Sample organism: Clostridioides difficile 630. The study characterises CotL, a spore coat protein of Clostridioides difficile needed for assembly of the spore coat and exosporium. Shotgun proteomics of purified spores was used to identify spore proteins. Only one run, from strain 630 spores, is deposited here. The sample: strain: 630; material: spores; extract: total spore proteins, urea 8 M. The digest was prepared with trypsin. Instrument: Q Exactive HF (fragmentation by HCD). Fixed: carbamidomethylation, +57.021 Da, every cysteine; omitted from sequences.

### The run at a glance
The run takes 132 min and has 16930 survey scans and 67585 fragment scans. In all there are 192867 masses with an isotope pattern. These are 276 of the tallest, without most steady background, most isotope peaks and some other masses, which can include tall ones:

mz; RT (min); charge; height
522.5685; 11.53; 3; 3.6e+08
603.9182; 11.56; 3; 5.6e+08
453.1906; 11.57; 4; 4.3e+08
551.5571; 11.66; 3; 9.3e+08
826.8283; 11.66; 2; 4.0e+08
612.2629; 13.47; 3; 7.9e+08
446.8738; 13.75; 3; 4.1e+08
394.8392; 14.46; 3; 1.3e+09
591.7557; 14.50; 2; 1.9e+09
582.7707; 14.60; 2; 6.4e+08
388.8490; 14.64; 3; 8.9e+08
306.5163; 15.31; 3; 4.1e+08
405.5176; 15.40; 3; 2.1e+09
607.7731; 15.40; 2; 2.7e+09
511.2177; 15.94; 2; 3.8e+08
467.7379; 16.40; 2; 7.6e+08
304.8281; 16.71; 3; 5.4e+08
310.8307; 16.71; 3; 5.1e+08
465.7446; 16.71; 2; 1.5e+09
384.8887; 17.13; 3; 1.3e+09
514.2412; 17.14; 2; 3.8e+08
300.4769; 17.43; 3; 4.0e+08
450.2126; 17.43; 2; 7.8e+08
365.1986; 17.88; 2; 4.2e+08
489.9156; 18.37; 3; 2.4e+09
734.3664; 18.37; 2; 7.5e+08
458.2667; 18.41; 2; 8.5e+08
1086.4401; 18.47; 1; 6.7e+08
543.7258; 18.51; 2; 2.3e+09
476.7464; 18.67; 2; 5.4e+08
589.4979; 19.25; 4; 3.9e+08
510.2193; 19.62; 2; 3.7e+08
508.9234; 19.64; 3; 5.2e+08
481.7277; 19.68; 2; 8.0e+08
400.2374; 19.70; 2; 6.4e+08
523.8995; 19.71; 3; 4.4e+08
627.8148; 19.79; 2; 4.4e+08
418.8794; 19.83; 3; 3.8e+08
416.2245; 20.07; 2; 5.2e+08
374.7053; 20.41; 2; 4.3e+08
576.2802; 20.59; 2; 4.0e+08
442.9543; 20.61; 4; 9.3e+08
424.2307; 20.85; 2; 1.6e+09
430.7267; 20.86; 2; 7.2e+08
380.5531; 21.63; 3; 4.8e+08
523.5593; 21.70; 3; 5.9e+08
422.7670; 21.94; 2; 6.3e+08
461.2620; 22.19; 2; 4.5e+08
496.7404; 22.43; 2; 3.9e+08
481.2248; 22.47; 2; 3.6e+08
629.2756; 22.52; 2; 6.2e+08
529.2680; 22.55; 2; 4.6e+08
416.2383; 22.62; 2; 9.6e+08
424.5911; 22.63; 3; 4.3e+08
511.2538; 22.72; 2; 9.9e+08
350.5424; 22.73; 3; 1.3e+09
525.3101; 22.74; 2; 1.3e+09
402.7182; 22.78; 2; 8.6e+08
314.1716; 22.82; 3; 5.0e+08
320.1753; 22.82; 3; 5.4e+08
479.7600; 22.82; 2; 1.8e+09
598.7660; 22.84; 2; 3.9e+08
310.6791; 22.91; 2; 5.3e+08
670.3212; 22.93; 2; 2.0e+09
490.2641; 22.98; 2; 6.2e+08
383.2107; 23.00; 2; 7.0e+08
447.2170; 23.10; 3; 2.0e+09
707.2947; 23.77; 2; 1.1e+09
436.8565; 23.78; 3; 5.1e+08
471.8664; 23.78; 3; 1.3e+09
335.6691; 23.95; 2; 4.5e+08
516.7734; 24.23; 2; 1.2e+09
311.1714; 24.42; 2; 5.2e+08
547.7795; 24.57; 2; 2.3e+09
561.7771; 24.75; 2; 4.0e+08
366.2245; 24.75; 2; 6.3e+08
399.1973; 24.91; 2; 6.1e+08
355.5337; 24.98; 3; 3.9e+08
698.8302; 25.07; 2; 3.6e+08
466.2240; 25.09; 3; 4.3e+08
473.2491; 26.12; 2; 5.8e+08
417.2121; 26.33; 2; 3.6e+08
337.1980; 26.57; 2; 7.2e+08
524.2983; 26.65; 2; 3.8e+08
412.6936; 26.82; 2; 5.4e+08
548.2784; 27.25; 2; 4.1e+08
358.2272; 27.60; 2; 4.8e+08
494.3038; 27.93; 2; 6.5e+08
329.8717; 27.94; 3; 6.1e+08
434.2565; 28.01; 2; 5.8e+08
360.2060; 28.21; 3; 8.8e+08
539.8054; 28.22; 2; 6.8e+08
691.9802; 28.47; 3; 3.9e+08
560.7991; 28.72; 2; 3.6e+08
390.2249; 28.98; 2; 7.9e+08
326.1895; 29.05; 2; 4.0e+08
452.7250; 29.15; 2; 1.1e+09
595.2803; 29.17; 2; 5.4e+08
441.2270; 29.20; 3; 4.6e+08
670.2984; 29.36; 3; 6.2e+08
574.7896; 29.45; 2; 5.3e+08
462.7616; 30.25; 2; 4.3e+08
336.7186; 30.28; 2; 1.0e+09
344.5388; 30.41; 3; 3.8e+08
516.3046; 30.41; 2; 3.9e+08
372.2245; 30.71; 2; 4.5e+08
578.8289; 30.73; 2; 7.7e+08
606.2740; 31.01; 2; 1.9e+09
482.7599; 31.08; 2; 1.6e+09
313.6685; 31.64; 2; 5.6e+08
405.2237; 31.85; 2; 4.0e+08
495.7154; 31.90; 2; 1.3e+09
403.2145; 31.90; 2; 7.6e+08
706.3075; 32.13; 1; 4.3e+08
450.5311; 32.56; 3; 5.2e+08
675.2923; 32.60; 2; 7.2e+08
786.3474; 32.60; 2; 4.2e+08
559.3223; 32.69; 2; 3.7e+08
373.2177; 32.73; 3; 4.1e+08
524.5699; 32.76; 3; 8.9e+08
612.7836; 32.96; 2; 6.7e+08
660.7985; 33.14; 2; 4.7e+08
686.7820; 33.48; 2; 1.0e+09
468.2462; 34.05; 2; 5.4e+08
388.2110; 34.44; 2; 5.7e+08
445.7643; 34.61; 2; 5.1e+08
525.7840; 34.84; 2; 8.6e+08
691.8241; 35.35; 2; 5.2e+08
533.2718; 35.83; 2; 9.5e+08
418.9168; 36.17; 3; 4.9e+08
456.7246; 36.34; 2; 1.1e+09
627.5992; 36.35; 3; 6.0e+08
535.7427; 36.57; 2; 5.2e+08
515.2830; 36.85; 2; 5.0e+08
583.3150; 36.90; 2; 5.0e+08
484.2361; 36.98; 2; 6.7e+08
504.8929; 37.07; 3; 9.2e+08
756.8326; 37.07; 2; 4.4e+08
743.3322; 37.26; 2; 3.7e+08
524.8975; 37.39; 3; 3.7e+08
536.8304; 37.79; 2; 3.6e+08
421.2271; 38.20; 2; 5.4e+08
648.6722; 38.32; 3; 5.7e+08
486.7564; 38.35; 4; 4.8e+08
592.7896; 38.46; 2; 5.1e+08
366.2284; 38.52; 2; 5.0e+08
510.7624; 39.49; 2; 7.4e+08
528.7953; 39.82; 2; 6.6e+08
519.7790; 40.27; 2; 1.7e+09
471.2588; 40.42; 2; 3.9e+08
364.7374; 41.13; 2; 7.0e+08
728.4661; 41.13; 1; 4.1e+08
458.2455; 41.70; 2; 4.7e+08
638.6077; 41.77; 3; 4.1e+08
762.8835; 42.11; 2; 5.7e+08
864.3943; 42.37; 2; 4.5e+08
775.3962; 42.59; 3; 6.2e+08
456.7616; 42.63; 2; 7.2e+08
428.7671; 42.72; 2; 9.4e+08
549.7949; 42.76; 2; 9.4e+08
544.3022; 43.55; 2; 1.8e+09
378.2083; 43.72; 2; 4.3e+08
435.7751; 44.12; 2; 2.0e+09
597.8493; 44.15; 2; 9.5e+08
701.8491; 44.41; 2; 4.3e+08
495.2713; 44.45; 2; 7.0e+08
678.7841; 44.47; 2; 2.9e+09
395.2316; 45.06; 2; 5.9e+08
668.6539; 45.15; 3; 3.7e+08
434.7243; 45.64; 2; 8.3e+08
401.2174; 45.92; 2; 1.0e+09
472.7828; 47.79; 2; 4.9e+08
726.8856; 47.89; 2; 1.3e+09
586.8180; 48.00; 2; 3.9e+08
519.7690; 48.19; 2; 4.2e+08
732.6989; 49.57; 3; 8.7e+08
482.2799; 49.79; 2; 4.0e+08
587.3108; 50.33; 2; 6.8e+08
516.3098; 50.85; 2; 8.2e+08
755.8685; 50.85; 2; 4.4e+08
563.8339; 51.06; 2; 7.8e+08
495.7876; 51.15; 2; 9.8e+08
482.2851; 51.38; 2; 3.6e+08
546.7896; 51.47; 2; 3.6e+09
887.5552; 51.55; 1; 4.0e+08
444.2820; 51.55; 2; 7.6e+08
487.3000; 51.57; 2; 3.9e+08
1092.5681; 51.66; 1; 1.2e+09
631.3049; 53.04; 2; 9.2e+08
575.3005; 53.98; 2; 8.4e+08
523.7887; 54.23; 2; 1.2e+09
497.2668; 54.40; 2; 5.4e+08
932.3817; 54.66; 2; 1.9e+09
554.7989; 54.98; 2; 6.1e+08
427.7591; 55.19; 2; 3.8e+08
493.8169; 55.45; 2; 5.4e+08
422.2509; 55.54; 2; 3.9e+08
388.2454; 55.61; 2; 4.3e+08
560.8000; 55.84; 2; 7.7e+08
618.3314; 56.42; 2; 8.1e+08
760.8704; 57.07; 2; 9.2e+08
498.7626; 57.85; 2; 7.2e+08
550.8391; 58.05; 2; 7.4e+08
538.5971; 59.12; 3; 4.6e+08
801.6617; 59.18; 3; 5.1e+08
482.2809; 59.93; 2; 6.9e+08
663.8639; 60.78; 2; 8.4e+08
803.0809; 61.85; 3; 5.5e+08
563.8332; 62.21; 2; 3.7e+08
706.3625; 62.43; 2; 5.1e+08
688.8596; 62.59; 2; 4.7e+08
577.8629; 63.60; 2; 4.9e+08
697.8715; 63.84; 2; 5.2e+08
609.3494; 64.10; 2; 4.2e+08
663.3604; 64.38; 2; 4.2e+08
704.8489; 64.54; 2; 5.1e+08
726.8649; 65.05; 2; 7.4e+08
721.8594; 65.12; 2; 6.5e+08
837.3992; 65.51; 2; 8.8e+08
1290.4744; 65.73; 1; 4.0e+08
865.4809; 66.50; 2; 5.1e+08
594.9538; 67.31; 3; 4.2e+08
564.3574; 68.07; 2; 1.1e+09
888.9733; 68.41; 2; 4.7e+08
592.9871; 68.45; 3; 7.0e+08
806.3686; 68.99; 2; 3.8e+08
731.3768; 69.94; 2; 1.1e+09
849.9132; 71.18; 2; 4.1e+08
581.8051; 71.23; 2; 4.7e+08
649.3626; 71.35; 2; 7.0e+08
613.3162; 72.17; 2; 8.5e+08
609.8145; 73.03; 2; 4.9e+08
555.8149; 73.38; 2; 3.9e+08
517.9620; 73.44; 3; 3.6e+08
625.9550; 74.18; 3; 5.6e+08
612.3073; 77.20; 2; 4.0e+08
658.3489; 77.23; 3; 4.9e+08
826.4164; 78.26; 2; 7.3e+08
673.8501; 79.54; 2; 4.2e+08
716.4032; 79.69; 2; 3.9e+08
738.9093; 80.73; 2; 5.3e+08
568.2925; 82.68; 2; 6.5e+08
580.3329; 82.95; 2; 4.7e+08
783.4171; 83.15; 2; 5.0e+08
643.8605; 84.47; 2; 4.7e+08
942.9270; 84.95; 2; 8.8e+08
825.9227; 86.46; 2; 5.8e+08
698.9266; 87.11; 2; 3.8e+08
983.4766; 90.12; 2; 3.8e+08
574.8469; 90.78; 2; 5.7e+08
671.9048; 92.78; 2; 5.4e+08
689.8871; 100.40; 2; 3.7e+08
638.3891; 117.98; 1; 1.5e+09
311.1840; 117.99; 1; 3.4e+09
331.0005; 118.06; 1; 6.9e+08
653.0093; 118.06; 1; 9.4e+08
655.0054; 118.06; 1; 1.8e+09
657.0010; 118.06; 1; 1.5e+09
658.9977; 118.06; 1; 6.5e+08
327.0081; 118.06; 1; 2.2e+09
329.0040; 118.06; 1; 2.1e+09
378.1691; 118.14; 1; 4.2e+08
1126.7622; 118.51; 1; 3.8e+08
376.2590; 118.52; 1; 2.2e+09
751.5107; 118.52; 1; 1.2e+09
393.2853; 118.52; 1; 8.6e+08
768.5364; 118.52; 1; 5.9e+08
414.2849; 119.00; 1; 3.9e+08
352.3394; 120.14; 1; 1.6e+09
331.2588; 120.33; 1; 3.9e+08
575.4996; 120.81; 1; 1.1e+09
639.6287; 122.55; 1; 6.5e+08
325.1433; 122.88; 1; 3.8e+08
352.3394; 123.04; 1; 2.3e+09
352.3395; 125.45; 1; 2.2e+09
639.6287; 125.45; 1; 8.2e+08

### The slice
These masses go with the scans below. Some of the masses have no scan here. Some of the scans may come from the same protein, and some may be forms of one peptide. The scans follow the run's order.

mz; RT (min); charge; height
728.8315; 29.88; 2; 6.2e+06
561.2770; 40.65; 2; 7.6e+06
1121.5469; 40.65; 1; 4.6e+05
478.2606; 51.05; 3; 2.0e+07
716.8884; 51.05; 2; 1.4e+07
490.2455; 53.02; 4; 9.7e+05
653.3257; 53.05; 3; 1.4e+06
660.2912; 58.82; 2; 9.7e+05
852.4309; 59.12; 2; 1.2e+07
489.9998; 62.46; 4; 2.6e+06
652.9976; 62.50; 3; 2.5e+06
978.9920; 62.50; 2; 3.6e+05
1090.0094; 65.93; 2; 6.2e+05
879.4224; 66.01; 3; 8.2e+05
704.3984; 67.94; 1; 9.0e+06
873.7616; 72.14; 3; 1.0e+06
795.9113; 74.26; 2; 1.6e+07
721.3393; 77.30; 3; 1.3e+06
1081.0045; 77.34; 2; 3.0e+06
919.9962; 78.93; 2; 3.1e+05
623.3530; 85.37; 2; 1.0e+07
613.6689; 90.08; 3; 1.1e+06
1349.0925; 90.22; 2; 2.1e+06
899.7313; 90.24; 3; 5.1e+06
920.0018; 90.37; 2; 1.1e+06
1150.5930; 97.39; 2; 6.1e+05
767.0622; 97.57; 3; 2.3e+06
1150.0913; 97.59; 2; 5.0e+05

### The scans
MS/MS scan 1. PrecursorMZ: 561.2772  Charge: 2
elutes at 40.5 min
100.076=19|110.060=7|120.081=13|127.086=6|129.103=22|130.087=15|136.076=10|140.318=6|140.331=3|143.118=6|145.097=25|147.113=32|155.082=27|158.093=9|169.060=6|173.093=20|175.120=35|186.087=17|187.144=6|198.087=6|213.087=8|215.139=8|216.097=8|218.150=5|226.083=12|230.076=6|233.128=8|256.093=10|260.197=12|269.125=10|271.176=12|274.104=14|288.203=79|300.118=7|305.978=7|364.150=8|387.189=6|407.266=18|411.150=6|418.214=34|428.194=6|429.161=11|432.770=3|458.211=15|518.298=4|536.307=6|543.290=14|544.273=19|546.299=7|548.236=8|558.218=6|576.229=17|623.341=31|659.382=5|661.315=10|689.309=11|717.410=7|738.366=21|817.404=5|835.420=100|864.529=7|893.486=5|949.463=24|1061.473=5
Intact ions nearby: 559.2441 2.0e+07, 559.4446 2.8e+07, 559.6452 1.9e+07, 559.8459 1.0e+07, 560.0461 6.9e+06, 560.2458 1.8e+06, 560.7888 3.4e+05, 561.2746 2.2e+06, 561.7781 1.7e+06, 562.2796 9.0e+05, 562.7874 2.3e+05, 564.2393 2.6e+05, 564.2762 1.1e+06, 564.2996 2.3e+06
Annotated peaks: y(1) (147.113), y(2) (260.197), y(3) (407.266), y(4) (536.307), y(5) (623.341), y(6) (738.366), y(7) (835.420), y(7)++ (418.214), y(8) (949.463), b(2) (173.093), y(1)-H2O (129.103), y(1)-NH3 (130.087), y(4)-H2O (518.298), y(7)-H2O (817.404), b(2)-H2O (155.082), b(3)-H2O (269.125), a(2) (145.097), internal TN-H2O (198.087), internal PD (213.087), internal TN (216.097), internal PDS (300.118), internal SEF (364.150), internal PDSE (429.161), internal PDSEF (576.229), immonium F (120.081)
Candidates:
- ATNPDSEFLK - near certain, 99%
From: Glycine reductase complex component C subunit beta (Protein PC beta) (grdC, Q185M4)

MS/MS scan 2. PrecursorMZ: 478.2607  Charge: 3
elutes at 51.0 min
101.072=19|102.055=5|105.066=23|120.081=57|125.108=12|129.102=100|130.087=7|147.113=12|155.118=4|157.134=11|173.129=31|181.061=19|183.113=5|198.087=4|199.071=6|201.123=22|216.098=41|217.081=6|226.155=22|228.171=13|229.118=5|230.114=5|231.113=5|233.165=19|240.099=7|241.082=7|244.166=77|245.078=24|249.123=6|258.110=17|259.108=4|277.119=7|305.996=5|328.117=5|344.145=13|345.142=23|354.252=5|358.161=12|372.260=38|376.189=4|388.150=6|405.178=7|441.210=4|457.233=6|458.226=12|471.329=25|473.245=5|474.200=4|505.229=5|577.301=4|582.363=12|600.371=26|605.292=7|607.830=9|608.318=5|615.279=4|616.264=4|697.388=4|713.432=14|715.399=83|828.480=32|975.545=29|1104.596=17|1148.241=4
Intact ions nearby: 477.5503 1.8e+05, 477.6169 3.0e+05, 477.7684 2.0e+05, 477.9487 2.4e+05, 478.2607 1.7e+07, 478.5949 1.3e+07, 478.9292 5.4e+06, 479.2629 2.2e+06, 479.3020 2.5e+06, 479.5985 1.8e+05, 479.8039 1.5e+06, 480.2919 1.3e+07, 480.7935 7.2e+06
Annotated peaks: y(1) (147.113), y(2) (244.166), y(3) (372.260), y(4) (471.329), y(5) (600.371), y(6) (715.399), y(7) (828.480), y(8) (975.545), y(9) (1104.596), b(2) (201.123), b(4) (458.226), b(5) (605.292), y(1)-H2O (129.102), y(1)-NH3 (130.087), y(2)-H2O (226.155), y(3)-H2O (354.252), y(5)-H2O (582.363), y(6)-H2O (697.388), y(10)-H2O++ (607.830), y(10)-NH3++ (608.318), b(2)-H2O (183.113), a(2) (173.129), a(5) (577.301), internal SQ-H2O (198.087), internal SQ (216.098), internal DE-CO (217.081), internal VK (228.171), internal ID (229.118), internal QE-CO (230.114), internal QE-H2O (240.099), internal DE (245.078), internal EF-CO (249.123), internal QE (258.110), internal EF-H2O (259.108), internal EF (277.119), internal DEV (344.145), internal SQE (345.142), internal IDE (358.161), internal FID (376.189), internal QEF (405.178), internal IDEV (457.233), internal EFID (505.229), immonium Q (101.072), immonium E (102.055), immonium F (120.081)
Candidates:
- LSQEFIDEVKPK - near certain, 99%
From: Glycine reductase complex component C subunit beta (Protein PC beta) (grdC, Q185M4)

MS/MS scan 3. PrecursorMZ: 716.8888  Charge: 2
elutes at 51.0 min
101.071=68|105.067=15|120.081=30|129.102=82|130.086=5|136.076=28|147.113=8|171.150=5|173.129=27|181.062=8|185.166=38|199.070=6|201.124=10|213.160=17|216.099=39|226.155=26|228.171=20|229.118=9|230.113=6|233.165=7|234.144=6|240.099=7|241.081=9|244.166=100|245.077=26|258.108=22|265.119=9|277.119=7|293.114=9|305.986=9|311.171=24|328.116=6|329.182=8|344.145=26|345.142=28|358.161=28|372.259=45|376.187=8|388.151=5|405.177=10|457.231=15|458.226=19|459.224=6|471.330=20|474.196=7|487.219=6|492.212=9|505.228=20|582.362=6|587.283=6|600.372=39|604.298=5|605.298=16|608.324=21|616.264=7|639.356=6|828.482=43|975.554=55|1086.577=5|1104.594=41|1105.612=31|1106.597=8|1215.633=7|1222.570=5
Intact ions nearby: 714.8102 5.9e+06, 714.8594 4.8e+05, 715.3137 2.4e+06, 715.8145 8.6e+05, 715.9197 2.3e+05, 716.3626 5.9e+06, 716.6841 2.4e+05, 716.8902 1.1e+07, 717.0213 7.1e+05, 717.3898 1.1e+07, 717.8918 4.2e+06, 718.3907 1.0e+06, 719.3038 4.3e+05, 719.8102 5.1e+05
The same neutral mass as scan 2, at another charge and at about the same time. Recurring here: that scan's y(1), y(2), y(3), y(4), y(5), y(7), y(8) and y(9).
Annotated peaks: y(1) (147.113), y(2) (244.166), y(3) (372.259), y(4) (471.330), y(5) (600.372), y(7) (828.482), y(8) (975.554), y(9) (1104.594), b(2) (201.124), b(3) (329.182), b(4) (458.226), b(5) (605.298), y(1)-H2O (129.102), y(1)-NH3 (130.086), y(2)-H2O (226.155), y(5)-H2O (582.362), y(9)-H2O (1086.577), y(10)-NH3 (1215.633), y(10)-NH3++ (608.324), b(3)-H2O (311.171), b(5)-H2O (587.283), a(2) (173.129), internal SQ (216.099), internal VK (228.171), internal ID (229.118), internal QE-CO (230.113), internal QE-H2O (240.099), internal DE (245.077), internal QE (258.108), internal EF (277.119), internal DEV (344.145), internal SQE (345.142), internal IDE (358.161), internal FID (376.187), internal QEF (405.177), internal IDEV (457.231), internal SQEF (492.212), internal EFID (505.228), immonium Q (101.071), immonium F (120.081)
Candidates:
- LSQEFIDEVKPK - near certain, 99%
From: Glycine reductase complex component C subunit beta (Protein PC beta) (grdC, Q185M4)

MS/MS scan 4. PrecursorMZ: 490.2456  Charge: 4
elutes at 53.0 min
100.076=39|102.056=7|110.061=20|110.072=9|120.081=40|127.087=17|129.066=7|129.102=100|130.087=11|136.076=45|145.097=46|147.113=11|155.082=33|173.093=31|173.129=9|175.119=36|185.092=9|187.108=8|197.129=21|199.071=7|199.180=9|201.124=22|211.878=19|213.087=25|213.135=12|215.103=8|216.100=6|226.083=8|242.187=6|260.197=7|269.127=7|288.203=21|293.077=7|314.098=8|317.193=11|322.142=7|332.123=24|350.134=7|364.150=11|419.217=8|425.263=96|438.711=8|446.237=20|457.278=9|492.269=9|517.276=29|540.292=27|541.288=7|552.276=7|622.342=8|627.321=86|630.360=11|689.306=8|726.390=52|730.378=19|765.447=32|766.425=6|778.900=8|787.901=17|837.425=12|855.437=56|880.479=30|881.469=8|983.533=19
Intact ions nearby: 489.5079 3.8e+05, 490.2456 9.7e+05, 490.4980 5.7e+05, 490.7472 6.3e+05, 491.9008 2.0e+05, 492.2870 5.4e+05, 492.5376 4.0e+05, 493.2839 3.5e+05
Annotated peaks: y(1) (175.119), y(2) (288.203), y(3) (425.263), y(3)++ (213.135), y(4) (540.292), y(5) (627.321), y(6) (726.390), y(7) (855.437), y(8) (983.533), y(8)++ (492.269), y(10)++ (622.342), y(12)++ (730.378), y(13)++ (787.901), b(2) (173.093), b(10)++ (552.276), y(7)-H2O (837.425), y(7)-H2O++ (419.217), y(13)-H2O++ (778.900), b(2)-H2O (155.082), b(3)-H2O (269.127), a(2) (145.097), internal PD-CO (185.092), internal VS (187.108), internal PD (213.087), internal TN (216.100), internal LK (242.187), internal SEF (364.150), immonium E (102.056), immonium H (110.072), immonium F (120.081)
Candidates:
- ATNPDSEFLKEVSN[Deamidated]HIR - near certain, 99%
From: Glycine reductase complex component C subunit beta (Protein PC beta) (grdC, Q185M4)

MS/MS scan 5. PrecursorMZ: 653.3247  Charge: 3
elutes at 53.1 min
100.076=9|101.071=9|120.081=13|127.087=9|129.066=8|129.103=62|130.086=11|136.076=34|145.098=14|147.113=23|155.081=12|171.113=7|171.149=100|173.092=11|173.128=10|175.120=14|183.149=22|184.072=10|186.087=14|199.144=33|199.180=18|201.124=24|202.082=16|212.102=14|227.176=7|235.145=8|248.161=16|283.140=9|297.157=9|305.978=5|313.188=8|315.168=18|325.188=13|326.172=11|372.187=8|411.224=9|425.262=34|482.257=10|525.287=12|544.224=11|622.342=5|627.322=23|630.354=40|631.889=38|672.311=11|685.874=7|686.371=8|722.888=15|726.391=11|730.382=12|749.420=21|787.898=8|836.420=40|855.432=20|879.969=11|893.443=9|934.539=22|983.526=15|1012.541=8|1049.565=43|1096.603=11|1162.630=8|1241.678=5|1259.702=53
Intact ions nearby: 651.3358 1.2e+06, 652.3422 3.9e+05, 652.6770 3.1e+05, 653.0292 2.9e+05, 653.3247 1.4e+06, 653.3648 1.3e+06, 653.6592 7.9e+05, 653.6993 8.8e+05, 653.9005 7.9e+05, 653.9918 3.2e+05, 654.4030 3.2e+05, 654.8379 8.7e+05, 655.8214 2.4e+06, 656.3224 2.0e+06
The same neutral mass as scan 4, at another charge and at about the same time. Recurring here: that scan's y(3), y(5), y(6), y(7), y(8), y(10)++, y(12)++ and y(13)++.
Annotated peaks: y(1) (175.120), y(3) (425.262), y(5) (627.322), y(6) (726.391), y(7) (855.432), y(8) (983.526), y(9) (1096.603), y(10)++ (622.342), y(12)++ (730.382), y(13)++ (787.898), y(14)++ (836.420), y(15)++ (893.443), b(2) (173.092), b(2)-H2O (155.081), a(2) (145.098), immonium F (120.081)
Candidates:
- ATNPDSEFLKEVSN[Deamidated]HIR - near certain, 98%
From: Glycine reductase complex component C subunit beta (Protein PC beta) (grdC, Q185M4)

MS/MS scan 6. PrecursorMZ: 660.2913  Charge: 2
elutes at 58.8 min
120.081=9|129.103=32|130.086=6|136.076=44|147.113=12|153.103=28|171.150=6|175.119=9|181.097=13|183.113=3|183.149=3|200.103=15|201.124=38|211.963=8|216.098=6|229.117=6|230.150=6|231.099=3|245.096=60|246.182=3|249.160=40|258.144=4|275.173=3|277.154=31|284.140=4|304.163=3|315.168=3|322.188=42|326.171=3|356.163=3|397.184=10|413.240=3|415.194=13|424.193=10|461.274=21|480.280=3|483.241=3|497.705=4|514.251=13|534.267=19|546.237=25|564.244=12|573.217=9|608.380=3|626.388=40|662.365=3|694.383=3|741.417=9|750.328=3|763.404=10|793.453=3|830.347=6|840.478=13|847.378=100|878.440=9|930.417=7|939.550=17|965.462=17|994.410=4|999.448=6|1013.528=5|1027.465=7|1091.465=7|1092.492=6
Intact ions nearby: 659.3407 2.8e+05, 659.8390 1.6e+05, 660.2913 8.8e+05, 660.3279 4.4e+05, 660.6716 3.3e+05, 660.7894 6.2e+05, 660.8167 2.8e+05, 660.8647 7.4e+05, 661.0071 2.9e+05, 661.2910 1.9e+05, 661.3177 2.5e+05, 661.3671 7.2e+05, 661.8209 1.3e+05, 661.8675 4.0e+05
Annotated peaks: y(1) (147.113), y(2) (275.173), y(4) (564.244), y(5) (750.328), y(6) (847.378), y(6)++ (424.193), y(7) (994.410), y(7)++ (497.705), y(8) (1091.465), y(8)++ (546.237), b(2) (229.117), b(3) (326.171), y(1)-H2O (129.103), y(1)-NH3 (130.086), y(2)-NH3 (258.144), y(6)-NH3 (830.347), y(7)-CH4SO (930.417), y(8)-CH4SO (1027.465), a(2) (201.124)
Candidates:
- DLPM[Oxidation]PWCEQK - near certain, 99%
From: Glycine reductase complex component C subunit beta (Protein PC beta) (grdC, Q185M4)

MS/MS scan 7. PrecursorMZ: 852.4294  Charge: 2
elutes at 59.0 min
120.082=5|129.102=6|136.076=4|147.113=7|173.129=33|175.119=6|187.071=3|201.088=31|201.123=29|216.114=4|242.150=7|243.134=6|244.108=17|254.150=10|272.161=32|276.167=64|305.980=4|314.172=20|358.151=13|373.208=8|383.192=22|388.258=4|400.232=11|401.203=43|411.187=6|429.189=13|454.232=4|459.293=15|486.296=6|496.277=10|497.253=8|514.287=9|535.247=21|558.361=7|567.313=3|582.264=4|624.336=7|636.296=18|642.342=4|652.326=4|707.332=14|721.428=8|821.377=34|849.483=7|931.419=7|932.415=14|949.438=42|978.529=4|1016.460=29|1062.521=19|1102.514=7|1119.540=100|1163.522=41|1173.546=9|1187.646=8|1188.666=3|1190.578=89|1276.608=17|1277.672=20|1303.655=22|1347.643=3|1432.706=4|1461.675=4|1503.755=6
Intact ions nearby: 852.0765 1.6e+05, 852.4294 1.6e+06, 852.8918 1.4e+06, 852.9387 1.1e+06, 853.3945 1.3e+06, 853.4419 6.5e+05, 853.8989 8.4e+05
Annotated peaks: y(1) (175.119), y(2) (276.167), y(5) (535.247), y(6) (636.296), y(7) (707.332), y(8) (821.377), y(8)++ (411.187), y(9) (949.438), y(10) (1062.521), y(11) (1119.540), y(12) (1190.578), y(13) (1303.655), y(14) (1432.706), y(15) (1503.755), b(2) (201.123), b(3) (272.161), b(4) (401.203), b(5) (514.287), b(7) (642.342), y(9)-H2O (931.419), y(9)-NH3 (932.415), y(11)-NH3 (1102.514), y(12)-NH3 (1173.546), b(3)-H2O (254.150), b(4)-H2O (383.192), b(5)-H2O (496.277), b(6)-H2O (567.313), b(7)-H2O (624.336), a(2) (173.129), a(4) (373.208), a(5) (486.296), internal AE (201.088), internal LQ (242.150), internal EI (243.134), internal IAE (314.172)
Candidates:
- SIAEIAGLQNATGSDTR - near certain, 99%
From: Glycine reductase complex component C subunit beta (Protein PC beta) (grdC, Q185M4)
Probably mixed in: GWNALFYSNHDQPR, 2+, precursor 852.90. Ions: b(2) (244.108), b(3) (358.151), y(3) (400.232), b(4) (429.189), y(8) (1016.460), y(9) (1163.522), y(10) (1276.608), y(11) (1347.643)

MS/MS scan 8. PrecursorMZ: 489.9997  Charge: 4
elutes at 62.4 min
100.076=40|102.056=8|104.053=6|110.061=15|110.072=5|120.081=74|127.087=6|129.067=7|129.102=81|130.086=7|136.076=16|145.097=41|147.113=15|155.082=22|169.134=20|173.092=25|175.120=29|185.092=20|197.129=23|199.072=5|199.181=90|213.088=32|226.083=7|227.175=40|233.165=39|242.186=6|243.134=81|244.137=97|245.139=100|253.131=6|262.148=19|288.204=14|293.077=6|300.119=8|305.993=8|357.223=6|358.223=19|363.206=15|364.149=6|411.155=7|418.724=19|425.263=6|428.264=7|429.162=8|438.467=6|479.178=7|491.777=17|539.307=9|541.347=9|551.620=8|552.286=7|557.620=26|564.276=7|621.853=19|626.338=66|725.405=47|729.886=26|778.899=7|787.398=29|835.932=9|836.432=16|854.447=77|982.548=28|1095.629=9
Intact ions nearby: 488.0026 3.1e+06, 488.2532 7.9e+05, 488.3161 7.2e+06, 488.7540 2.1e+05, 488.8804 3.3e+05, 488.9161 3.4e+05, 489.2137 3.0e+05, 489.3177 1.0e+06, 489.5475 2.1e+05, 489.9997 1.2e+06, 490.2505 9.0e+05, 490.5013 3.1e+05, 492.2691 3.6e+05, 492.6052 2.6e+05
Compared with scan 5, the neutral mass is about 0.98 Da lighter. Shared peaks include that scan's b(2), y(1) and y(3). Moved by the same mass: that scan's y(5) to 626.338, y(6) to 725.405, y(7) to 854.447, y(8) to 982.548, y(9) to 1095.629.
Annotated peaks: y(1) (175.120), y(2) (288.204), y(3) (425.263), y(4) (539.307), y(5) (626.338), y(6) (725.405), y(6)++ (363.206), y(7) (854.447), y(8) (982.548), y(8)++ (491.777), y(9) (1095.629), y(10)++ (621.853), y(12)++ (729.886), y(13)++ (787.398), y(14)++ (835.932), y(14)+++ (557.620), b(2) (173.092), y(7)-H2O (836.432), y(7)-H2O++ (418.724), y(13)-NH3++ (778.899), b(2)-H2O (155.082), a(2) (145.097), internal PD-CO (185.092), internal PD (213.088), internal LK (242.186), internal PDS (300.119), internal SEF (364.149), internal PDSE (429.162), internal DSEF (479.178), immonium E (102.056), immonium H (110.072), immonium F (120.081)
Candidates:
- ATNPDSEFLKEVSNHIR - near certain, 99%
From: Glycine reductase complex component C subunit beta (Protein PC beta) (grdC, Q185M4)

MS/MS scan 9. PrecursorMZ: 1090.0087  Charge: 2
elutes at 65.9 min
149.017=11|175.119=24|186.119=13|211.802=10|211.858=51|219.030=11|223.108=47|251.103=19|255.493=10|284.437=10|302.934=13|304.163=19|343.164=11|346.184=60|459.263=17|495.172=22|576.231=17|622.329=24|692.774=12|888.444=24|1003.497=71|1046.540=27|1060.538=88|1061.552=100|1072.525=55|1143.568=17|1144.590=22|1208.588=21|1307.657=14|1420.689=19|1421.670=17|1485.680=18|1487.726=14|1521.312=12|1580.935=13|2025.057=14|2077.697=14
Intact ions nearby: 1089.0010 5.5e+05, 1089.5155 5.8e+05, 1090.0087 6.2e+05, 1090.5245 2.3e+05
Annotated peaks: y(1) (175.119), y(3) (346.184), y(4) (459.263), y(5) (622.329), y(12) (1485.680), b(2) (251.103), b(4) (495.172), b(5)-H2O (576.231), a(2) (223.108), internal N[Deamidated]QV (343.164)
Candidates:
- SYEDVVNYM[Oxidation]PN[Deamidated]QVYIGNR as its M+1 isotope - toss-up, 60%
- SYEDVVNYM[Oxidation]PNQ[Deamidated]VYIGNR as its M+1 isotope - long shot, 15%
- SYEDVVNYM[Oxidation]PNQVYIGNR as its M+2 isotope - long shot, 10%
- SYEDVVN[Deamidated]YM[Oxidation]PNQVYIGNR as its M+1 isotope - long shot, 5%
The 1 Da shift has two readings: isotope or deamidation.
From: Glycine reductase complex component C subunit beta (Protein PC beta) (grdC, Q185M4)

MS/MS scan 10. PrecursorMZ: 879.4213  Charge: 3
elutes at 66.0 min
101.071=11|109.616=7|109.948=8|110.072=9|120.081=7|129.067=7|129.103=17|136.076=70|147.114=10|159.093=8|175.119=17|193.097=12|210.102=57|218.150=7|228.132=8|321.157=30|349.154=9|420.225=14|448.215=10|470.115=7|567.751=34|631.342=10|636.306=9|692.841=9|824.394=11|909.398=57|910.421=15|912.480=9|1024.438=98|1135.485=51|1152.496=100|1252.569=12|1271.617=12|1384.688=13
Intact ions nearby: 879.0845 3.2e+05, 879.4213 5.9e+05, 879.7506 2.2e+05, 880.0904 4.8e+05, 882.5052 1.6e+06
Annotated peaks: y(1) (175.119), y(8) (909.398), y(9) (1024.438), y(10) (1152.496), b(2) (129.067), b(4) (349.154), b(5) (448.215), b(9) (912.480), b(12) (1271.617), b(12)++ (636.306), b(13) (1384.688), b(13)++ (692.841), y(10)-NH3 (1135.485), y(10)-H2O++ (567.751), a(2) (101.071), a(4) (321.157), a(5) (420.225), internal VQ (228.132), immonium H (110.072), immonium Y (136.076)
Candidates:
- GAGYVLIHTPDM[Oxidation]IVQN[Deamidated]GSTCTVER as its M+1 isotope - likely, 65%
From: Glycine reductase complex component C subunit beta (Protein PC beta) (grdC, Q185M4), if the peptide is right

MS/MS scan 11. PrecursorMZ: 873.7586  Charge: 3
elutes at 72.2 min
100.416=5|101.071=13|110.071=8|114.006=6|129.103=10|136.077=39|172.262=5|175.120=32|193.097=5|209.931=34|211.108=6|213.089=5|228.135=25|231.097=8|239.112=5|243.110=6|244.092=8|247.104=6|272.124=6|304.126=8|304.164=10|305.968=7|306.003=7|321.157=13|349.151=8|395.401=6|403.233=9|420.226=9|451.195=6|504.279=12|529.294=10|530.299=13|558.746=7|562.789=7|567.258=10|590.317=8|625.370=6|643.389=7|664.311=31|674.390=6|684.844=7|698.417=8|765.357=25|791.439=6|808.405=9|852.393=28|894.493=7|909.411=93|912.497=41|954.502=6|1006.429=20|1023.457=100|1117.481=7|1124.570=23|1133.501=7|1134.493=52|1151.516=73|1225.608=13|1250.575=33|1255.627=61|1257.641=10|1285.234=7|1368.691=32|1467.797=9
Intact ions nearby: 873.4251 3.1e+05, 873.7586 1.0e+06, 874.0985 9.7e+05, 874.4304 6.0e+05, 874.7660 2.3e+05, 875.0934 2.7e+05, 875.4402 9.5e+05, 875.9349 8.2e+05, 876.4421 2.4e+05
Annotated peaks: y(1) (175.120), y(2) (304.164), y(3) (403.233), y(4) (504.279), y(5) (664.311), y(6) (765.357), y(7) (852.393), y(8) (909.411), y(9) (1023.457), y(10) (1151.516), y(11) (1250.575), b(4) (349.151), b(7) (674.390), b(9) (912.497), b(11) (1124.570), b(11)++ (562.789), b(12) (1255.627), b(13) (1368.691), y(9)-NH3 (1006.429), y(10)-H2O (1133.501), y(10)-NH3 (1134.493), y(10)-H2O++ (567.258), b(9)-H2O (894.493), a(2) (101.071), a(4) (321.157), internal PD (213.089), internal VQ (228.135), internal QN (243.110), internal HTPD (451.195), immonium H (110.071), immonium Y (136.077)
Candidates:
- GAGYVLIHTPDMIVQNGSTCTVER as its M+1 isotope - near certain, 99%
From: Glycine reductase complex component C subunit beta (Protein PC beta) (grdC, Q185M4)

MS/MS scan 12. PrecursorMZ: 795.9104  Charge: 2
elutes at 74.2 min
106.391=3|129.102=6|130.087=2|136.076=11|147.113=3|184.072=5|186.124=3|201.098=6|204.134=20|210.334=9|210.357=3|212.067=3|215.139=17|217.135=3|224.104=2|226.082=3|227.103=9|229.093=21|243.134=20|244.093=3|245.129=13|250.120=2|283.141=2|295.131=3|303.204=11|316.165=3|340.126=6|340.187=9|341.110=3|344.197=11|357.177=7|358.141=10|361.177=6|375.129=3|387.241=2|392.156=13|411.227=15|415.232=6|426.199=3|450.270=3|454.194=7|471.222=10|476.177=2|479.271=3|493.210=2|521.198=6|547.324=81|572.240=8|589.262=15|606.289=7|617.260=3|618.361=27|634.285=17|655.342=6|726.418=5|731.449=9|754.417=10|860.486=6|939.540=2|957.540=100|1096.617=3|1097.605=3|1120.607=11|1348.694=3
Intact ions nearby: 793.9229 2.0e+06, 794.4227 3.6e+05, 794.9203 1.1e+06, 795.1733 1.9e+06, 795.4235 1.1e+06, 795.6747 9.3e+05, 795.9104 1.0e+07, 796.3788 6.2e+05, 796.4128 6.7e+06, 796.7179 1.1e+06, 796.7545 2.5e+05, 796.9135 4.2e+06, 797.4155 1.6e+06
Annotated peaks: y(1) (147.113), y(2) (204.134), y(3) (303.204), y(4) (450.270), y(5) (547.324), y(6) (618.361), y(7) (731.449), y(8) (860.486), y(9) (957.540), y(9)++ (479.271), y(10) (1120.607), y(12) (1348.694), b(2) (243.134), b(3) (357.177), b(4) (471.222), b(5) (634.285), y(1)-H2O (129.102), y(1)-NH3 (130.087), y(2)-H2O (186.124), y(9)-H2O (939.540), b(4)-NH3 (454.194), b(5)-NH3 (617.260), a(2) (215.139), a(5) (606.289), internal NN-CO (201.098), internal PF-CO (217.135), internal EN-H2O (226.082), internal PE (227.103), internal NN (229.093), internal EN (244.093), internal PF (245.129), internal APF (316.165), internal PEI (340.187), internal PFV (344.197), internal NNY (392.156), internal PEIA (411.227), internal APFV (415.232), internal ENNY (521.198), internal PEIAPF (655.342), immonium Y (136.076)
Candidates:
- IENNYPEIAPFVGK - near certain, 99%
From: Glycine reductase complex component C subunit beta (Protein PC beta) (grdC, Q185M4)

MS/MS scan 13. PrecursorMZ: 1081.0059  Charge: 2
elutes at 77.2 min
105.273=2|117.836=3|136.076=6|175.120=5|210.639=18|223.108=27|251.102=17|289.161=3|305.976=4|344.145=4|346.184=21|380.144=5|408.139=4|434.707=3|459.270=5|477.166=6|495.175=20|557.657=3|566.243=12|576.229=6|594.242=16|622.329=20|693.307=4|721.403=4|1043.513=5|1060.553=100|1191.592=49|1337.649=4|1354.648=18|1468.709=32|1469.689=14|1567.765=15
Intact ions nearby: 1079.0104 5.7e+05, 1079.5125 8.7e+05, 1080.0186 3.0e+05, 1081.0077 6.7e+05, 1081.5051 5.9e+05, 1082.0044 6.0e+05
Annotated peaks: y(1) (175.120), y(2) (289.161), y(3) (346.184), y(4) (459.270), y(5) (622.329), y(6) (721.403), y(9) (1060.553), y(10) (1191.592), y(11) (1354.648), y(12) (1468.709), y(13) (1567.765), b(2) (251.102), b(3) (380.144), b(4) (495.175), b(5) (594.242), b(6) (693.307), y(9)-NH3 (1043.513), y(11)-NH3 (1337.649), b(4)-H2O (477.166), b(5)-H2O (576.229), a(2) (223.108), a(5) (566.243), internal EDV (344.145), internal YED (408.139), immonium Y (136.076)
Candidates:
- SYEDVVNYMPNQVYIGNR - near certain, 99%
From: Glycine reductase complex component C subunit beta (Protein PC beta) (grdC, Q185M4)

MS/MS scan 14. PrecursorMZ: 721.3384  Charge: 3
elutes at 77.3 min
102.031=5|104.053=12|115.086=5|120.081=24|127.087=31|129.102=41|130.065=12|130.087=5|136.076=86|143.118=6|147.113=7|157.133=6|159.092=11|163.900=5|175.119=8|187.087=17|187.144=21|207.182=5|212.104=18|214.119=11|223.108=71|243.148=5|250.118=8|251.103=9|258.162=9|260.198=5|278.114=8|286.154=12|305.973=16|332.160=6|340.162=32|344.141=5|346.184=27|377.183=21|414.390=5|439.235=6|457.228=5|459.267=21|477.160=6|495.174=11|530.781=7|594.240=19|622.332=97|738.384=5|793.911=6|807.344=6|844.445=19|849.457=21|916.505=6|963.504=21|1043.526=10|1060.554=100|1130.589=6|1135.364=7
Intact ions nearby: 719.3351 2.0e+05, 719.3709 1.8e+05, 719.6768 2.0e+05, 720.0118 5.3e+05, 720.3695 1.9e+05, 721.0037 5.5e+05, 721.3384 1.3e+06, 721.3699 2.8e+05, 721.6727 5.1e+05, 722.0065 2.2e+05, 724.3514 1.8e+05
Annotated peaks: y(1) (175.119), y(3) (346.184), y(4) (459.267), y(5) (622.332), y(7) (849.457), y(8) (963.504), y(9) (1060.554), y(9)++ (530.781), b(2) (251.103), b(4) (495.174), b(5) (594.240), y(9)-NH3 (1043.526), b(4)-H2O (477.160), a(2) (223.108), internal PN (212.104), internal VN (214.119), internal NY-CO (250.118), internal NY (278.114), internal PNQ (340.162), internal VNY (377.183), immonium M (104.053), immonium Y (136.076)
Candidates:
- SYEDVVNYMPNQVYIGNR as its M+1 isotope - near certain, 98%
From: Glycine reductase complex component C subunit beta (Protein PC beta) (grdC, Q185M4)

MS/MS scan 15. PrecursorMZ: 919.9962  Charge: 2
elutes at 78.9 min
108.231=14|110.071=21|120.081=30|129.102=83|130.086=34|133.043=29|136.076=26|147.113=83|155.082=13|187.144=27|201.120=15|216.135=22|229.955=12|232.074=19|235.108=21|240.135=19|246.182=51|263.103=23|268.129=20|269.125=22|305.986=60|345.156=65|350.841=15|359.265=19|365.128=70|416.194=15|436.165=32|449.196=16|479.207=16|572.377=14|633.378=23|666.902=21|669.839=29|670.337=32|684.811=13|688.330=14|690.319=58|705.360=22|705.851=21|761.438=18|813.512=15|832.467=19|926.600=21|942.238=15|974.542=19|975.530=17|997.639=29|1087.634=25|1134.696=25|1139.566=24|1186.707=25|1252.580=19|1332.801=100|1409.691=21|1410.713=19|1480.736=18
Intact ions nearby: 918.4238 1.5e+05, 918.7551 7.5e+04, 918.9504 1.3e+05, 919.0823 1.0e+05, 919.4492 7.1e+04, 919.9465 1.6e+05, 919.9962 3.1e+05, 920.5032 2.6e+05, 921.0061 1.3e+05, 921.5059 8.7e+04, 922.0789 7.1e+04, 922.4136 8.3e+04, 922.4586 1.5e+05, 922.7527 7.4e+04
Annotated peaks: y(1) (147.113), y(2) (246.182), y(3) (359.265), y(6) (572.377), y(8) (813.512), y(9) (926.600), y(10) (997.639), y(11) (1134.696), y(13) (1332.801), y(13)++ (666.902), b(3) (365.128), b(4) (436.165), b(11) (1139.566), b(13)++ (669.839), b(14) (1409.691), b(14)++ (705.360), b(15) (1480.736), y(1)-H2O (129.102), y(1)-NH3 (130.086), internal CA (232.074), internal AAP (240.135), immonium H (110.071), immonium F (120.081), immonium C(cam) (133.043), b(13)++ iso1 (670.337)
Candidates:
- GFCAAPTHALIQAAALVK - near certain, 99%
From: Glycine reductase complex component C subunit beta (Protein PC beta) (grdC, Q185M4)

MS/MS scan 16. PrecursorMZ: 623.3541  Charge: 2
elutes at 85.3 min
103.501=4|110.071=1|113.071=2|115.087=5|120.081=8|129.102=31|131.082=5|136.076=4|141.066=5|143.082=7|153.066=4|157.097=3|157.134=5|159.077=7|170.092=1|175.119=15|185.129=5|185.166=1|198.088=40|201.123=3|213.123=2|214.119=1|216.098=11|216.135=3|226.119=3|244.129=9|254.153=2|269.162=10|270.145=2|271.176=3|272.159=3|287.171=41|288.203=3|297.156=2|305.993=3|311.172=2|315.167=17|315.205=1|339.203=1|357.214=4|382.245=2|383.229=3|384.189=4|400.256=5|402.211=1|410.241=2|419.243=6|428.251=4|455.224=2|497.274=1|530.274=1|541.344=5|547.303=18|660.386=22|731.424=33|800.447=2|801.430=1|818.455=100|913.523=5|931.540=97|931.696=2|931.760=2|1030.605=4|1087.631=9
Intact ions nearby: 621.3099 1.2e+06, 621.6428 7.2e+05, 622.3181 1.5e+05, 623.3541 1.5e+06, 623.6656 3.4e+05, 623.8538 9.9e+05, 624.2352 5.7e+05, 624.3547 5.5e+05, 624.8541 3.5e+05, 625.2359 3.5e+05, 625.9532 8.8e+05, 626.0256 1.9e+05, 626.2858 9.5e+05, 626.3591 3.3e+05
Annotated peaks: y(1) (175.119), y(2) (288.203), y(3) (419.243), y(4) (547.303), y(5) (660.386), y(6) (731.424), y(7) (818.455), y(8) (931.540), y(9) (1030.605), y(10) (1087.631), b(2) (159.077), b(3) (216.098), b(4) (315.167), b(5) (428.251), y(2)-NH3 (271.176), y(4)-NH3 (530.274), y(7)-H2O (800.447), y(7)-NH3 (801.430), y(8)-H2O (913.523), b(2)-H2O (141.066), b(3)-H2O (198.088), b(4)-H2O (297.156), b(5)-H2O (410.241), b(6)-H2O (497.274), a(2) (131.082), a(4) (287.171), a(5) (400.256), internal GV-CO (129.102), internal GV (157.097), internal AI-CO (157.134), internal AI (185.129), internal LS (201.123), internal SGV-H2O (226.119), internal SGV (244.129), internal LSA-H2O (254.153), internal LSA (272.159), internal SGVL (357.214)
Candidates:
- ASGVLSAIQMLR - near certain, 99%
From: Glycine reductase complex component C subunit beta (Protein PC beta) (grdC, Q185M4)

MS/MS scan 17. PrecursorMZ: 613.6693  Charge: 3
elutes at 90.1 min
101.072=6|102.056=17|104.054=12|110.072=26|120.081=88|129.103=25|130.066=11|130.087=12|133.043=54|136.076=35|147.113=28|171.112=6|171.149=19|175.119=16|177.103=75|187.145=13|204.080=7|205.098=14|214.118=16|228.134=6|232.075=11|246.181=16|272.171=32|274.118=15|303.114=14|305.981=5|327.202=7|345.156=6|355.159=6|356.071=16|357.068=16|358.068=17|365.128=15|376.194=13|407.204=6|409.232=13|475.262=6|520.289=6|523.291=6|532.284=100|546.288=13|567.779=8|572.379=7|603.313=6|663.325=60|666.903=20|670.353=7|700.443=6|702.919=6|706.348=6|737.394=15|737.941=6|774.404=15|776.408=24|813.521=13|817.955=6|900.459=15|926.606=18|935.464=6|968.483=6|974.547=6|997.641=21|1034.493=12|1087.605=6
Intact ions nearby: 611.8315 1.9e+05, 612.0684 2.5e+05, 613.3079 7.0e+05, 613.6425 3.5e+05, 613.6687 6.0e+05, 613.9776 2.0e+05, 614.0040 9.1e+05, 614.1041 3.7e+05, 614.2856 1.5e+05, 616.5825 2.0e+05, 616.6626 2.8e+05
The same neutral mass as scan 15, at another charge, but 11 min later. The peaks in common include that scan's b(3), y(1), y(2), y(6), y(8), y(9), y(10) and y(13)++.
Annotated peaks: y(1) (147.113), y(2) (246.181), y(6) (572.379), y(7) (700.443), y(8) (813.521), y(9) (926.606), y(10) (997.641), y(13)++ (666.903), y(15)++ (737.941), y(16)++ (817.955), b(2) (205.098), b(3) (365.128), y(1)-H2O (129.103), y(1)-NH3 (130.087), a(2) (177.103), internal AAA (214.118), internal CAA (303.114), internal AAAL (327.202), internal APTH (407.204), internal PTHAL (520.289), immonium Q (101.072), immonium H (110.072), immonium F (120.081), immonium C(cam) (133.043)
Candidates:
- GFCAAPTHALIQAAALVK - near certain, 99%
From: Glycine reductase complex component C subunit beta (Protein PC beta) (grdC, Q185M4)

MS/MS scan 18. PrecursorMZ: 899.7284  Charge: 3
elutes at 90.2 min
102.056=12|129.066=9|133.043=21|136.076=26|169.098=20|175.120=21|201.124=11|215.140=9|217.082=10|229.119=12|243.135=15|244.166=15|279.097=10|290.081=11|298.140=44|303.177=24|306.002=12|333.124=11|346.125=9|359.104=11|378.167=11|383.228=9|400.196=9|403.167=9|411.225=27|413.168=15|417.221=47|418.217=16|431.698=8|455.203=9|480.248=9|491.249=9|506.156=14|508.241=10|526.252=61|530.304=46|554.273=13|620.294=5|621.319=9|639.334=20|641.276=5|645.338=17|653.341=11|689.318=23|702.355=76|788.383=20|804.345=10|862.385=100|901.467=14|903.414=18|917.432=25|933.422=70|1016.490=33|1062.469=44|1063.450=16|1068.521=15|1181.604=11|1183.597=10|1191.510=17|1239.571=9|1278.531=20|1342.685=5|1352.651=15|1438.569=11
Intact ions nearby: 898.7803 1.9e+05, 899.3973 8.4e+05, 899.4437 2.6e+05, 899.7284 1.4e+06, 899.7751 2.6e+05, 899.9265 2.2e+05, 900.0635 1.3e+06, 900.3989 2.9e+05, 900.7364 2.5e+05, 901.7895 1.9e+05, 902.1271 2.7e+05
Annotated peaks: y(1) (175.120), y(2) (303.177), y(3) (417.221), y(4) (530.304), y(5) (645.338), y(6) (702.355), y(7) (862.385), y(7)++ (431.698), y(8) (933.422), y(9) (1062.469), y(10) (1191.510), y(11) (1278.531), y(12) (1438.569), b(2) (229.119), b(5) (526.252), b(6) (639.334), b(8) (917.432), b(9) (1016.490), y(3)-NH3 (400.196), b(5)-H2O (508.241), b(6)-H2O (621.319), a(2) (201.124), internal PA (169.098), internal EI-CO (215.140), internal SE (217.082), internal EI (243.135), internal DY (279.097), internal EC (290.081), internal PAE (298.140), internal SEE (346.125), internal DYV (378.167), internal IEC (403.167), internal PAEI (411.225), internal DPAE (413.168), internal IDYV (491.249), internal ECSE (506.156), internal PAEIDY (689.318), immonium E (102.056), immonium C(cam) (133.043), immonium Y (136.076)
Candidates:
- IDPAEIDYVIECSEEACGDINQR as its M+1 isotope - near certain, 99%
From: Glycine reductase complex component C subunit beta (Protein PC beta) (grdC, Q185M4)

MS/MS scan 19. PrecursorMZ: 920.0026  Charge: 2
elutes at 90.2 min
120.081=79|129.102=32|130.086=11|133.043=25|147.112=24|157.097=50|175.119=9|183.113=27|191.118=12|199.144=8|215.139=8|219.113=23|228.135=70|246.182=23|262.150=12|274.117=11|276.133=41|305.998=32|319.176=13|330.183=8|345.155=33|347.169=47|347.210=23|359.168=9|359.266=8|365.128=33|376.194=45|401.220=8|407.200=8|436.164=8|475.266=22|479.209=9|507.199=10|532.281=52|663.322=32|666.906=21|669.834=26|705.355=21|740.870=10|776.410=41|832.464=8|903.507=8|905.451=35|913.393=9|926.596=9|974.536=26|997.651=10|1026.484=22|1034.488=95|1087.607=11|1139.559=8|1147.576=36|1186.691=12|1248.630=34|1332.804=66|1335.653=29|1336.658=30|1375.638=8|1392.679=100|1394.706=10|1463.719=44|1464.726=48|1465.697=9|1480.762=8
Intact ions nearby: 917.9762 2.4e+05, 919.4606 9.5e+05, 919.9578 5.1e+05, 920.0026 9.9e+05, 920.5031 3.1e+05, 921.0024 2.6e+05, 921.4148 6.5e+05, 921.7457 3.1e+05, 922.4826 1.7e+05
Same neutral mass as scan 17, at another charge and at about the same time. The peaks in common include that scan's b(3), y(1), y(2), y(9), y(10) and y(13)++.
Annotated peaks: y(1) (147.112), y(2) (246.182), y(3) (359.266), y(9) (926.596), y(10) (997.651), y(13) (1332.804), y(13)++ (666.906), b(3) (365.128), b(4) (436.164), b(5) (507.199), b(9) (913.393), b(10) (1026.484), b(11) (1139.559), b(13)++ (669.834), b(14)++ (705.355), b(15) (1480.762), b(15)++ (740.870), y(1)-H2O (129.102), y(1)-NH3 (130.086), b(14)-NH3 (1392.679), b(15)-NH3 (1463.719), a(5) (479.209), immonium F (120.081), immonium C(cam) (133.043), b(15)-NH3 iso1 (1464.726)
Candidates:
- GFCAAPTHALIQAAALVK - near certain, 98%
From: Glycine reductase complex component C subunit beta (Protein PC beta) (grdC, Q185M4)

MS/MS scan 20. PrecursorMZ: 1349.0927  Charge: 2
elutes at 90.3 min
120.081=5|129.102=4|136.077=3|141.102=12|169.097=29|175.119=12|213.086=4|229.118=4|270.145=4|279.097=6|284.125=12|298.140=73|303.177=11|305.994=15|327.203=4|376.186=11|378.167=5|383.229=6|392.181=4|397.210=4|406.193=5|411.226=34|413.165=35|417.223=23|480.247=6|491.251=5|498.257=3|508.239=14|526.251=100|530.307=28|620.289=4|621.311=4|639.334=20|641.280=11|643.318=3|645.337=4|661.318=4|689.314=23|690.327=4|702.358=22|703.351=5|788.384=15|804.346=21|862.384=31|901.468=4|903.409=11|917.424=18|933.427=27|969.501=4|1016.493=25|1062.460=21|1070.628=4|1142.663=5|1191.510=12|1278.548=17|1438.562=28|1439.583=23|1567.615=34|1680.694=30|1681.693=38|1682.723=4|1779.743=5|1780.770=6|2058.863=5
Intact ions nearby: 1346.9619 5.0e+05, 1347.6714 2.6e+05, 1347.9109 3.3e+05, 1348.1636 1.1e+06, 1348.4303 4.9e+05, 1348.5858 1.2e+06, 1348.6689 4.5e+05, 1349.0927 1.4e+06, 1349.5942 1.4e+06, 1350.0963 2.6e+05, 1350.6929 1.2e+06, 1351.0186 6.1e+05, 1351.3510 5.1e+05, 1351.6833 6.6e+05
Annotated peaks: y(1) (175.119), y(2) (303.177), y(3) (417.223), y(4) (530.307), y(5) (645.337), y(6) (702.358), y(7) (862.384), y(8) (933.427), y(9) (1062.460), y(10) (1191.510), y(11) (1278.548), y(12) (1438.562), y(13) (1567.615), y(14) (1680.694), y(15) (1779.743), b(2) (229.118), b(4) (397.210), b(5) (526.251), b(6) (639.334), b(8) (917.424), b(9) (1016.493), b(5)-H2O (508.239), a(5) (498.257), internal PA-CO (141.102), internal PA (169.097), internal DP (213.086), internal DY (279.097), internal DPA (284.125), internal PAE (298.140), internal DYV (378.167), internal IDY (392.181), internal PAEI (411.226), internal DPAE (413.165), internal IDYV (491.251), internal PAEIDY (689.314), immonium Y (136.077), y(14) iso1 (1681.693)
Candidates:
- IDPAEIDYVIECSEEACGDINQR as its M+1 isotope - near certain, 99%
From: Glycine reductase complex component C subunit beta (Protein PC beta) (grdC, Q185M4)

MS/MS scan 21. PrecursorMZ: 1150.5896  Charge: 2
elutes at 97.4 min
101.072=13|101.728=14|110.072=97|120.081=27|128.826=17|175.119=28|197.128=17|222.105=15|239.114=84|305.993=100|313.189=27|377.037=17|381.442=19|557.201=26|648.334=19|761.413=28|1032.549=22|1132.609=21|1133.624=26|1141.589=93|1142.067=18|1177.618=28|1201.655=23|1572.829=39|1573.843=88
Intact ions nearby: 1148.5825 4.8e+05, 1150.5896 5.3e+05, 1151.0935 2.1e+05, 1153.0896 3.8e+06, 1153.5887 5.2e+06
Annotated peaks: y(1) (175.119), y(6) (648.334), y(7) (761.413), y(11) (1177.618), y(15) (1572.829), b(2) (239.114), prec-NH3++ (1141.589), immonium Q (101.072), immonium H (110.072), y(15) iso1 (1573.843)
Candidates:
- HTVGTGSSPQAVMTALITSGLDR as its M+1 isotope - very likely, 90%
From: Glycine reductase complex component C subunit beta (Protein PC beta) (grdC, Q185M4)

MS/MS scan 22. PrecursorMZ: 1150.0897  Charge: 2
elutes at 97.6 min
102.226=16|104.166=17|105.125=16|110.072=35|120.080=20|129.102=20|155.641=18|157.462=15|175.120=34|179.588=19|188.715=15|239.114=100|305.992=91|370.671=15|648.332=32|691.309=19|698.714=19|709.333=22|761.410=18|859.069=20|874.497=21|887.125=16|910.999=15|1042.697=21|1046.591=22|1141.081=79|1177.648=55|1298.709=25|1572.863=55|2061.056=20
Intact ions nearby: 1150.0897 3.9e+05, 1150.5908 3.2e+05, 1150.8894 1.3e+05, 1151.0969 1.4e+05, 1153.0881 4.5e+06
Annotated peaks: y(1) (175.120), y(6) (648.332), y(7) (761.410), y(8) (874.497), y(10) (1046.591), y(15) (1572.863), y(21) (2061.056), b(2) (239.114), b(8)-H2O (709.333), prec-H2O++ (1141.081), immonium H (110.072)
Candidates:
- HTVGTGSSPQAVMTALITSGLDR - very likely, 90%
From: Glycine reductase complex component C subunit beta (Protein PC beta) (grdC, Q185M4)

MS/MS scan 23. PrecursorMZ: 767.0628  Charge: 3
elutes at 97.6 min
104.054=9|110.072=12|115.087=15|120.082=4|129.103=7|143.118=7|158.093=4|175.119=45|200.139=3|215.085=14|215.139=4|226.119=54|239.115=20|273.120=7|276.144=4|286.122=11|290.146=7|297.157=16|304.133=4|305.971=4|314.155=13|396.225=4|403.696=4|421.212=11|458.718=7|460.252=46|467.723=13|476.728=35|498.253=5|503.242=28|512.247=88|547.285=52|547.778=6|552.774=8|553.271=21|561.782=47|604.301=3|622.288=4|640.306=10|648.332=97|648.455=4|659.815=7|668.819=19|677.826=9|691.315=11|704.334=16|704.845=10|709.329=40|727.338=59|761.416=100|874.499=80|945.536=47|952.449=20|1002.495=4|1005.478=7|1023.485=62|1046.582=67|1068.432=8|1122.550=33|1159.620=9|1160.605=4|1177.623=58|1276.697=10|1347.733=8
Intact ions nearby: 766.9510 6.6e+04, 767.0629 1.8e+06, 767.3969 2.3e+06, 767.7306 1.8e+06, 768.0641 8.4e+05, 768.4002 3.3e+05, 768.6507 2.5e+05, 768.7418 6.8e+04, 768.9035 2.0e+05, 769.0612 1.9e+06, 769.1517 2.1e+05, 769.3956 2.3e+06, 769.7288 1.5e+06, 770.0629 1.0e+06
The same neutral mass as scan 22, at another charge and at about the same time. Recurring here: that scan's b(2), y(1), y(6), y(7), y(8) and y(10).
Annotated peaks: y(1) (175.119), y(2) (290.146), y(4) (460.252), y(5) (547.285), y(6) (648.332), y(7) (761.416), y(8) (874.499), y(9) (945.536), y(10) (1046.582), y(11) (1177.623), y(12) (1276.697), y(13) (1347.733), b(2) (239.115), b(6) (553.271), b(7) (640.306), b(8) (727.338), b(10) (952.449), b(10)++ (476.728), b(11) (1023.485), b(11)++ (512.247), b(12) (1122.550), b(12)++ (561.782), b(14)++ (677.826), y(1)-NH3 (158.093), y(2)-NH3 (273.120), y(11)-H2O (1159.620), y(11)-NH3 (1160.605), b(8)-H2O (709.329), b(9)-H2O++ (403.696), b(10)-H2O++ (467.723), b(11)-H2O (1005.478), b(11)-H2O++ (503.242), b(12)-H2O++ (552.774), b(14)-H2O++ (668.819), b(15)-H2O++ (704.334), internal IT (215.139), internal PQ (226.119), internal MTA-H2O (286.122), internal PQA (297.157), internal MTA (304.133), internal PQAV (396.225), immonium M (104.054), immonium H (110.072)
Candidates:
- HTVGTGSSPQAVMTALITSGLDR - near certain, 99%
From: Glycine reductase complex component C subunit beta (Protein PC beta) (grdC, Q185M4)

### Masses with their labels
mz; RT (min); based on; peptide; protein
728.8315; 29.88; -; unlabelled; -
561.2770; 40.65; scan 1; ATNPDSEFLK; grdC
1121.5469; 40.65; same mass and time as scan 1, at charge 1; ATNPDSEFLK; grdC
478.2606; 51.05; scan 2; LSQEFIDEVKPK; grdC
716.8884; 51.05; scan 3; LSQEFIDEVKPK; grdC
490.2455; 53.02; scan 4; ATNPDSEFLKEVSN[Deamidated]HIR; grdC
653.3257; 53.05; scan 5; ATNPDSEFLKEVSN[Deamidated]HIR; grdC
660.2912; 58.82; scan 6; DLPM[Oxidation]PWCEQK; grdC
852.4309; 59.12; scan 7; SIAEIAGLQNATGSDTR; grdC
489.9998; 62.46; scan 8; ATNPDSEFLKEVSNHIR; grdC
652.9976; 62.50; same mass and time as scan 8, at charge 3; ATNPDSEFLKEVSNHIR; grdC
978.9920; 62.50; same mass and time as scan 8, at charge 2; ATNPDSEFLKEVSNHIR; grdC
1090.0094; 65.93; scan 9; SYEDVVNYM[Oxidation]PN[Deamidated]QVYIGNR as its M+1 isotope (uncertain); grdC
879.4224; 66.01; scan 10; GAGYVLIHTPDM[Oxidation]IVQN[Deamidated]GSTCTVER as its M+1 isotope (uncertain); grdC, if the peptide is right
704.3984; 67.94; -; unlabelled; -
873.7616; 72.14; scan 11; GAGYVLIHTPDMIVQNGSTCTVER as its M+1 isotope; grdC
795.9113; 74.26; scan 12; IENNYPEIAPFVGK; grdC
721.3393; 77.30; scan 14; SYEDVVNYMPNQVYIGNR as its M+1 isotope; grdC
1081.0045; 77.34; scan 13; SYEDVVNYMPNQVYIGNR; grdC
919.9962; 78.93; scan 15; GFCAAPTHALIQAAALVK; grdC
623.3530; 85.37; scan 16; ASGVLSAIQMLR; grdC
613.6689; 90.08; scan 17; GFCAAPTHALIQAAALVK; grdC
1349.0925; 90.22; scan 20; IDPAEIDYVIECSEEACGDINQR as its M+1 isotope; grdC
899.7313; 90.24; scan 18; IDPAEIDYVIECSEEACGDINQR as its M+1 isotope; grdC
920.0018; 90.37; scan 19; GFCAAPTHALIQAAALVK; grdC
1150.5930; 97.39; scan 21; HTVGTGSSPQAVMTALITSGLDR as its M+1 isotope; grdC
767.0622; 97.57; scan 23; HTVGTGSSPQAVMTALITSGLDR; grdC
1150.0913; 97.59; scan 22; HTVGTGSSPQAVMTALITSGLDR; grdC

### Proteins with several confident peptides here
- Scans 1, 2, 3, 4, 5, 6, 7, 8, 9, 11, 12, 13, 14, 15, 16, 17, 18, 19, 20, 21, 22 and 23: 12 peptides of Glycine reductase complex component C subunit beta (Protein PC beta) (grdC, Q185M4). These scans cover residues 8-66, 73-82, 115-140, 194-205, 209-231, 239-273 and 335-357 of its 510 residues. Scan 10 may belong here too.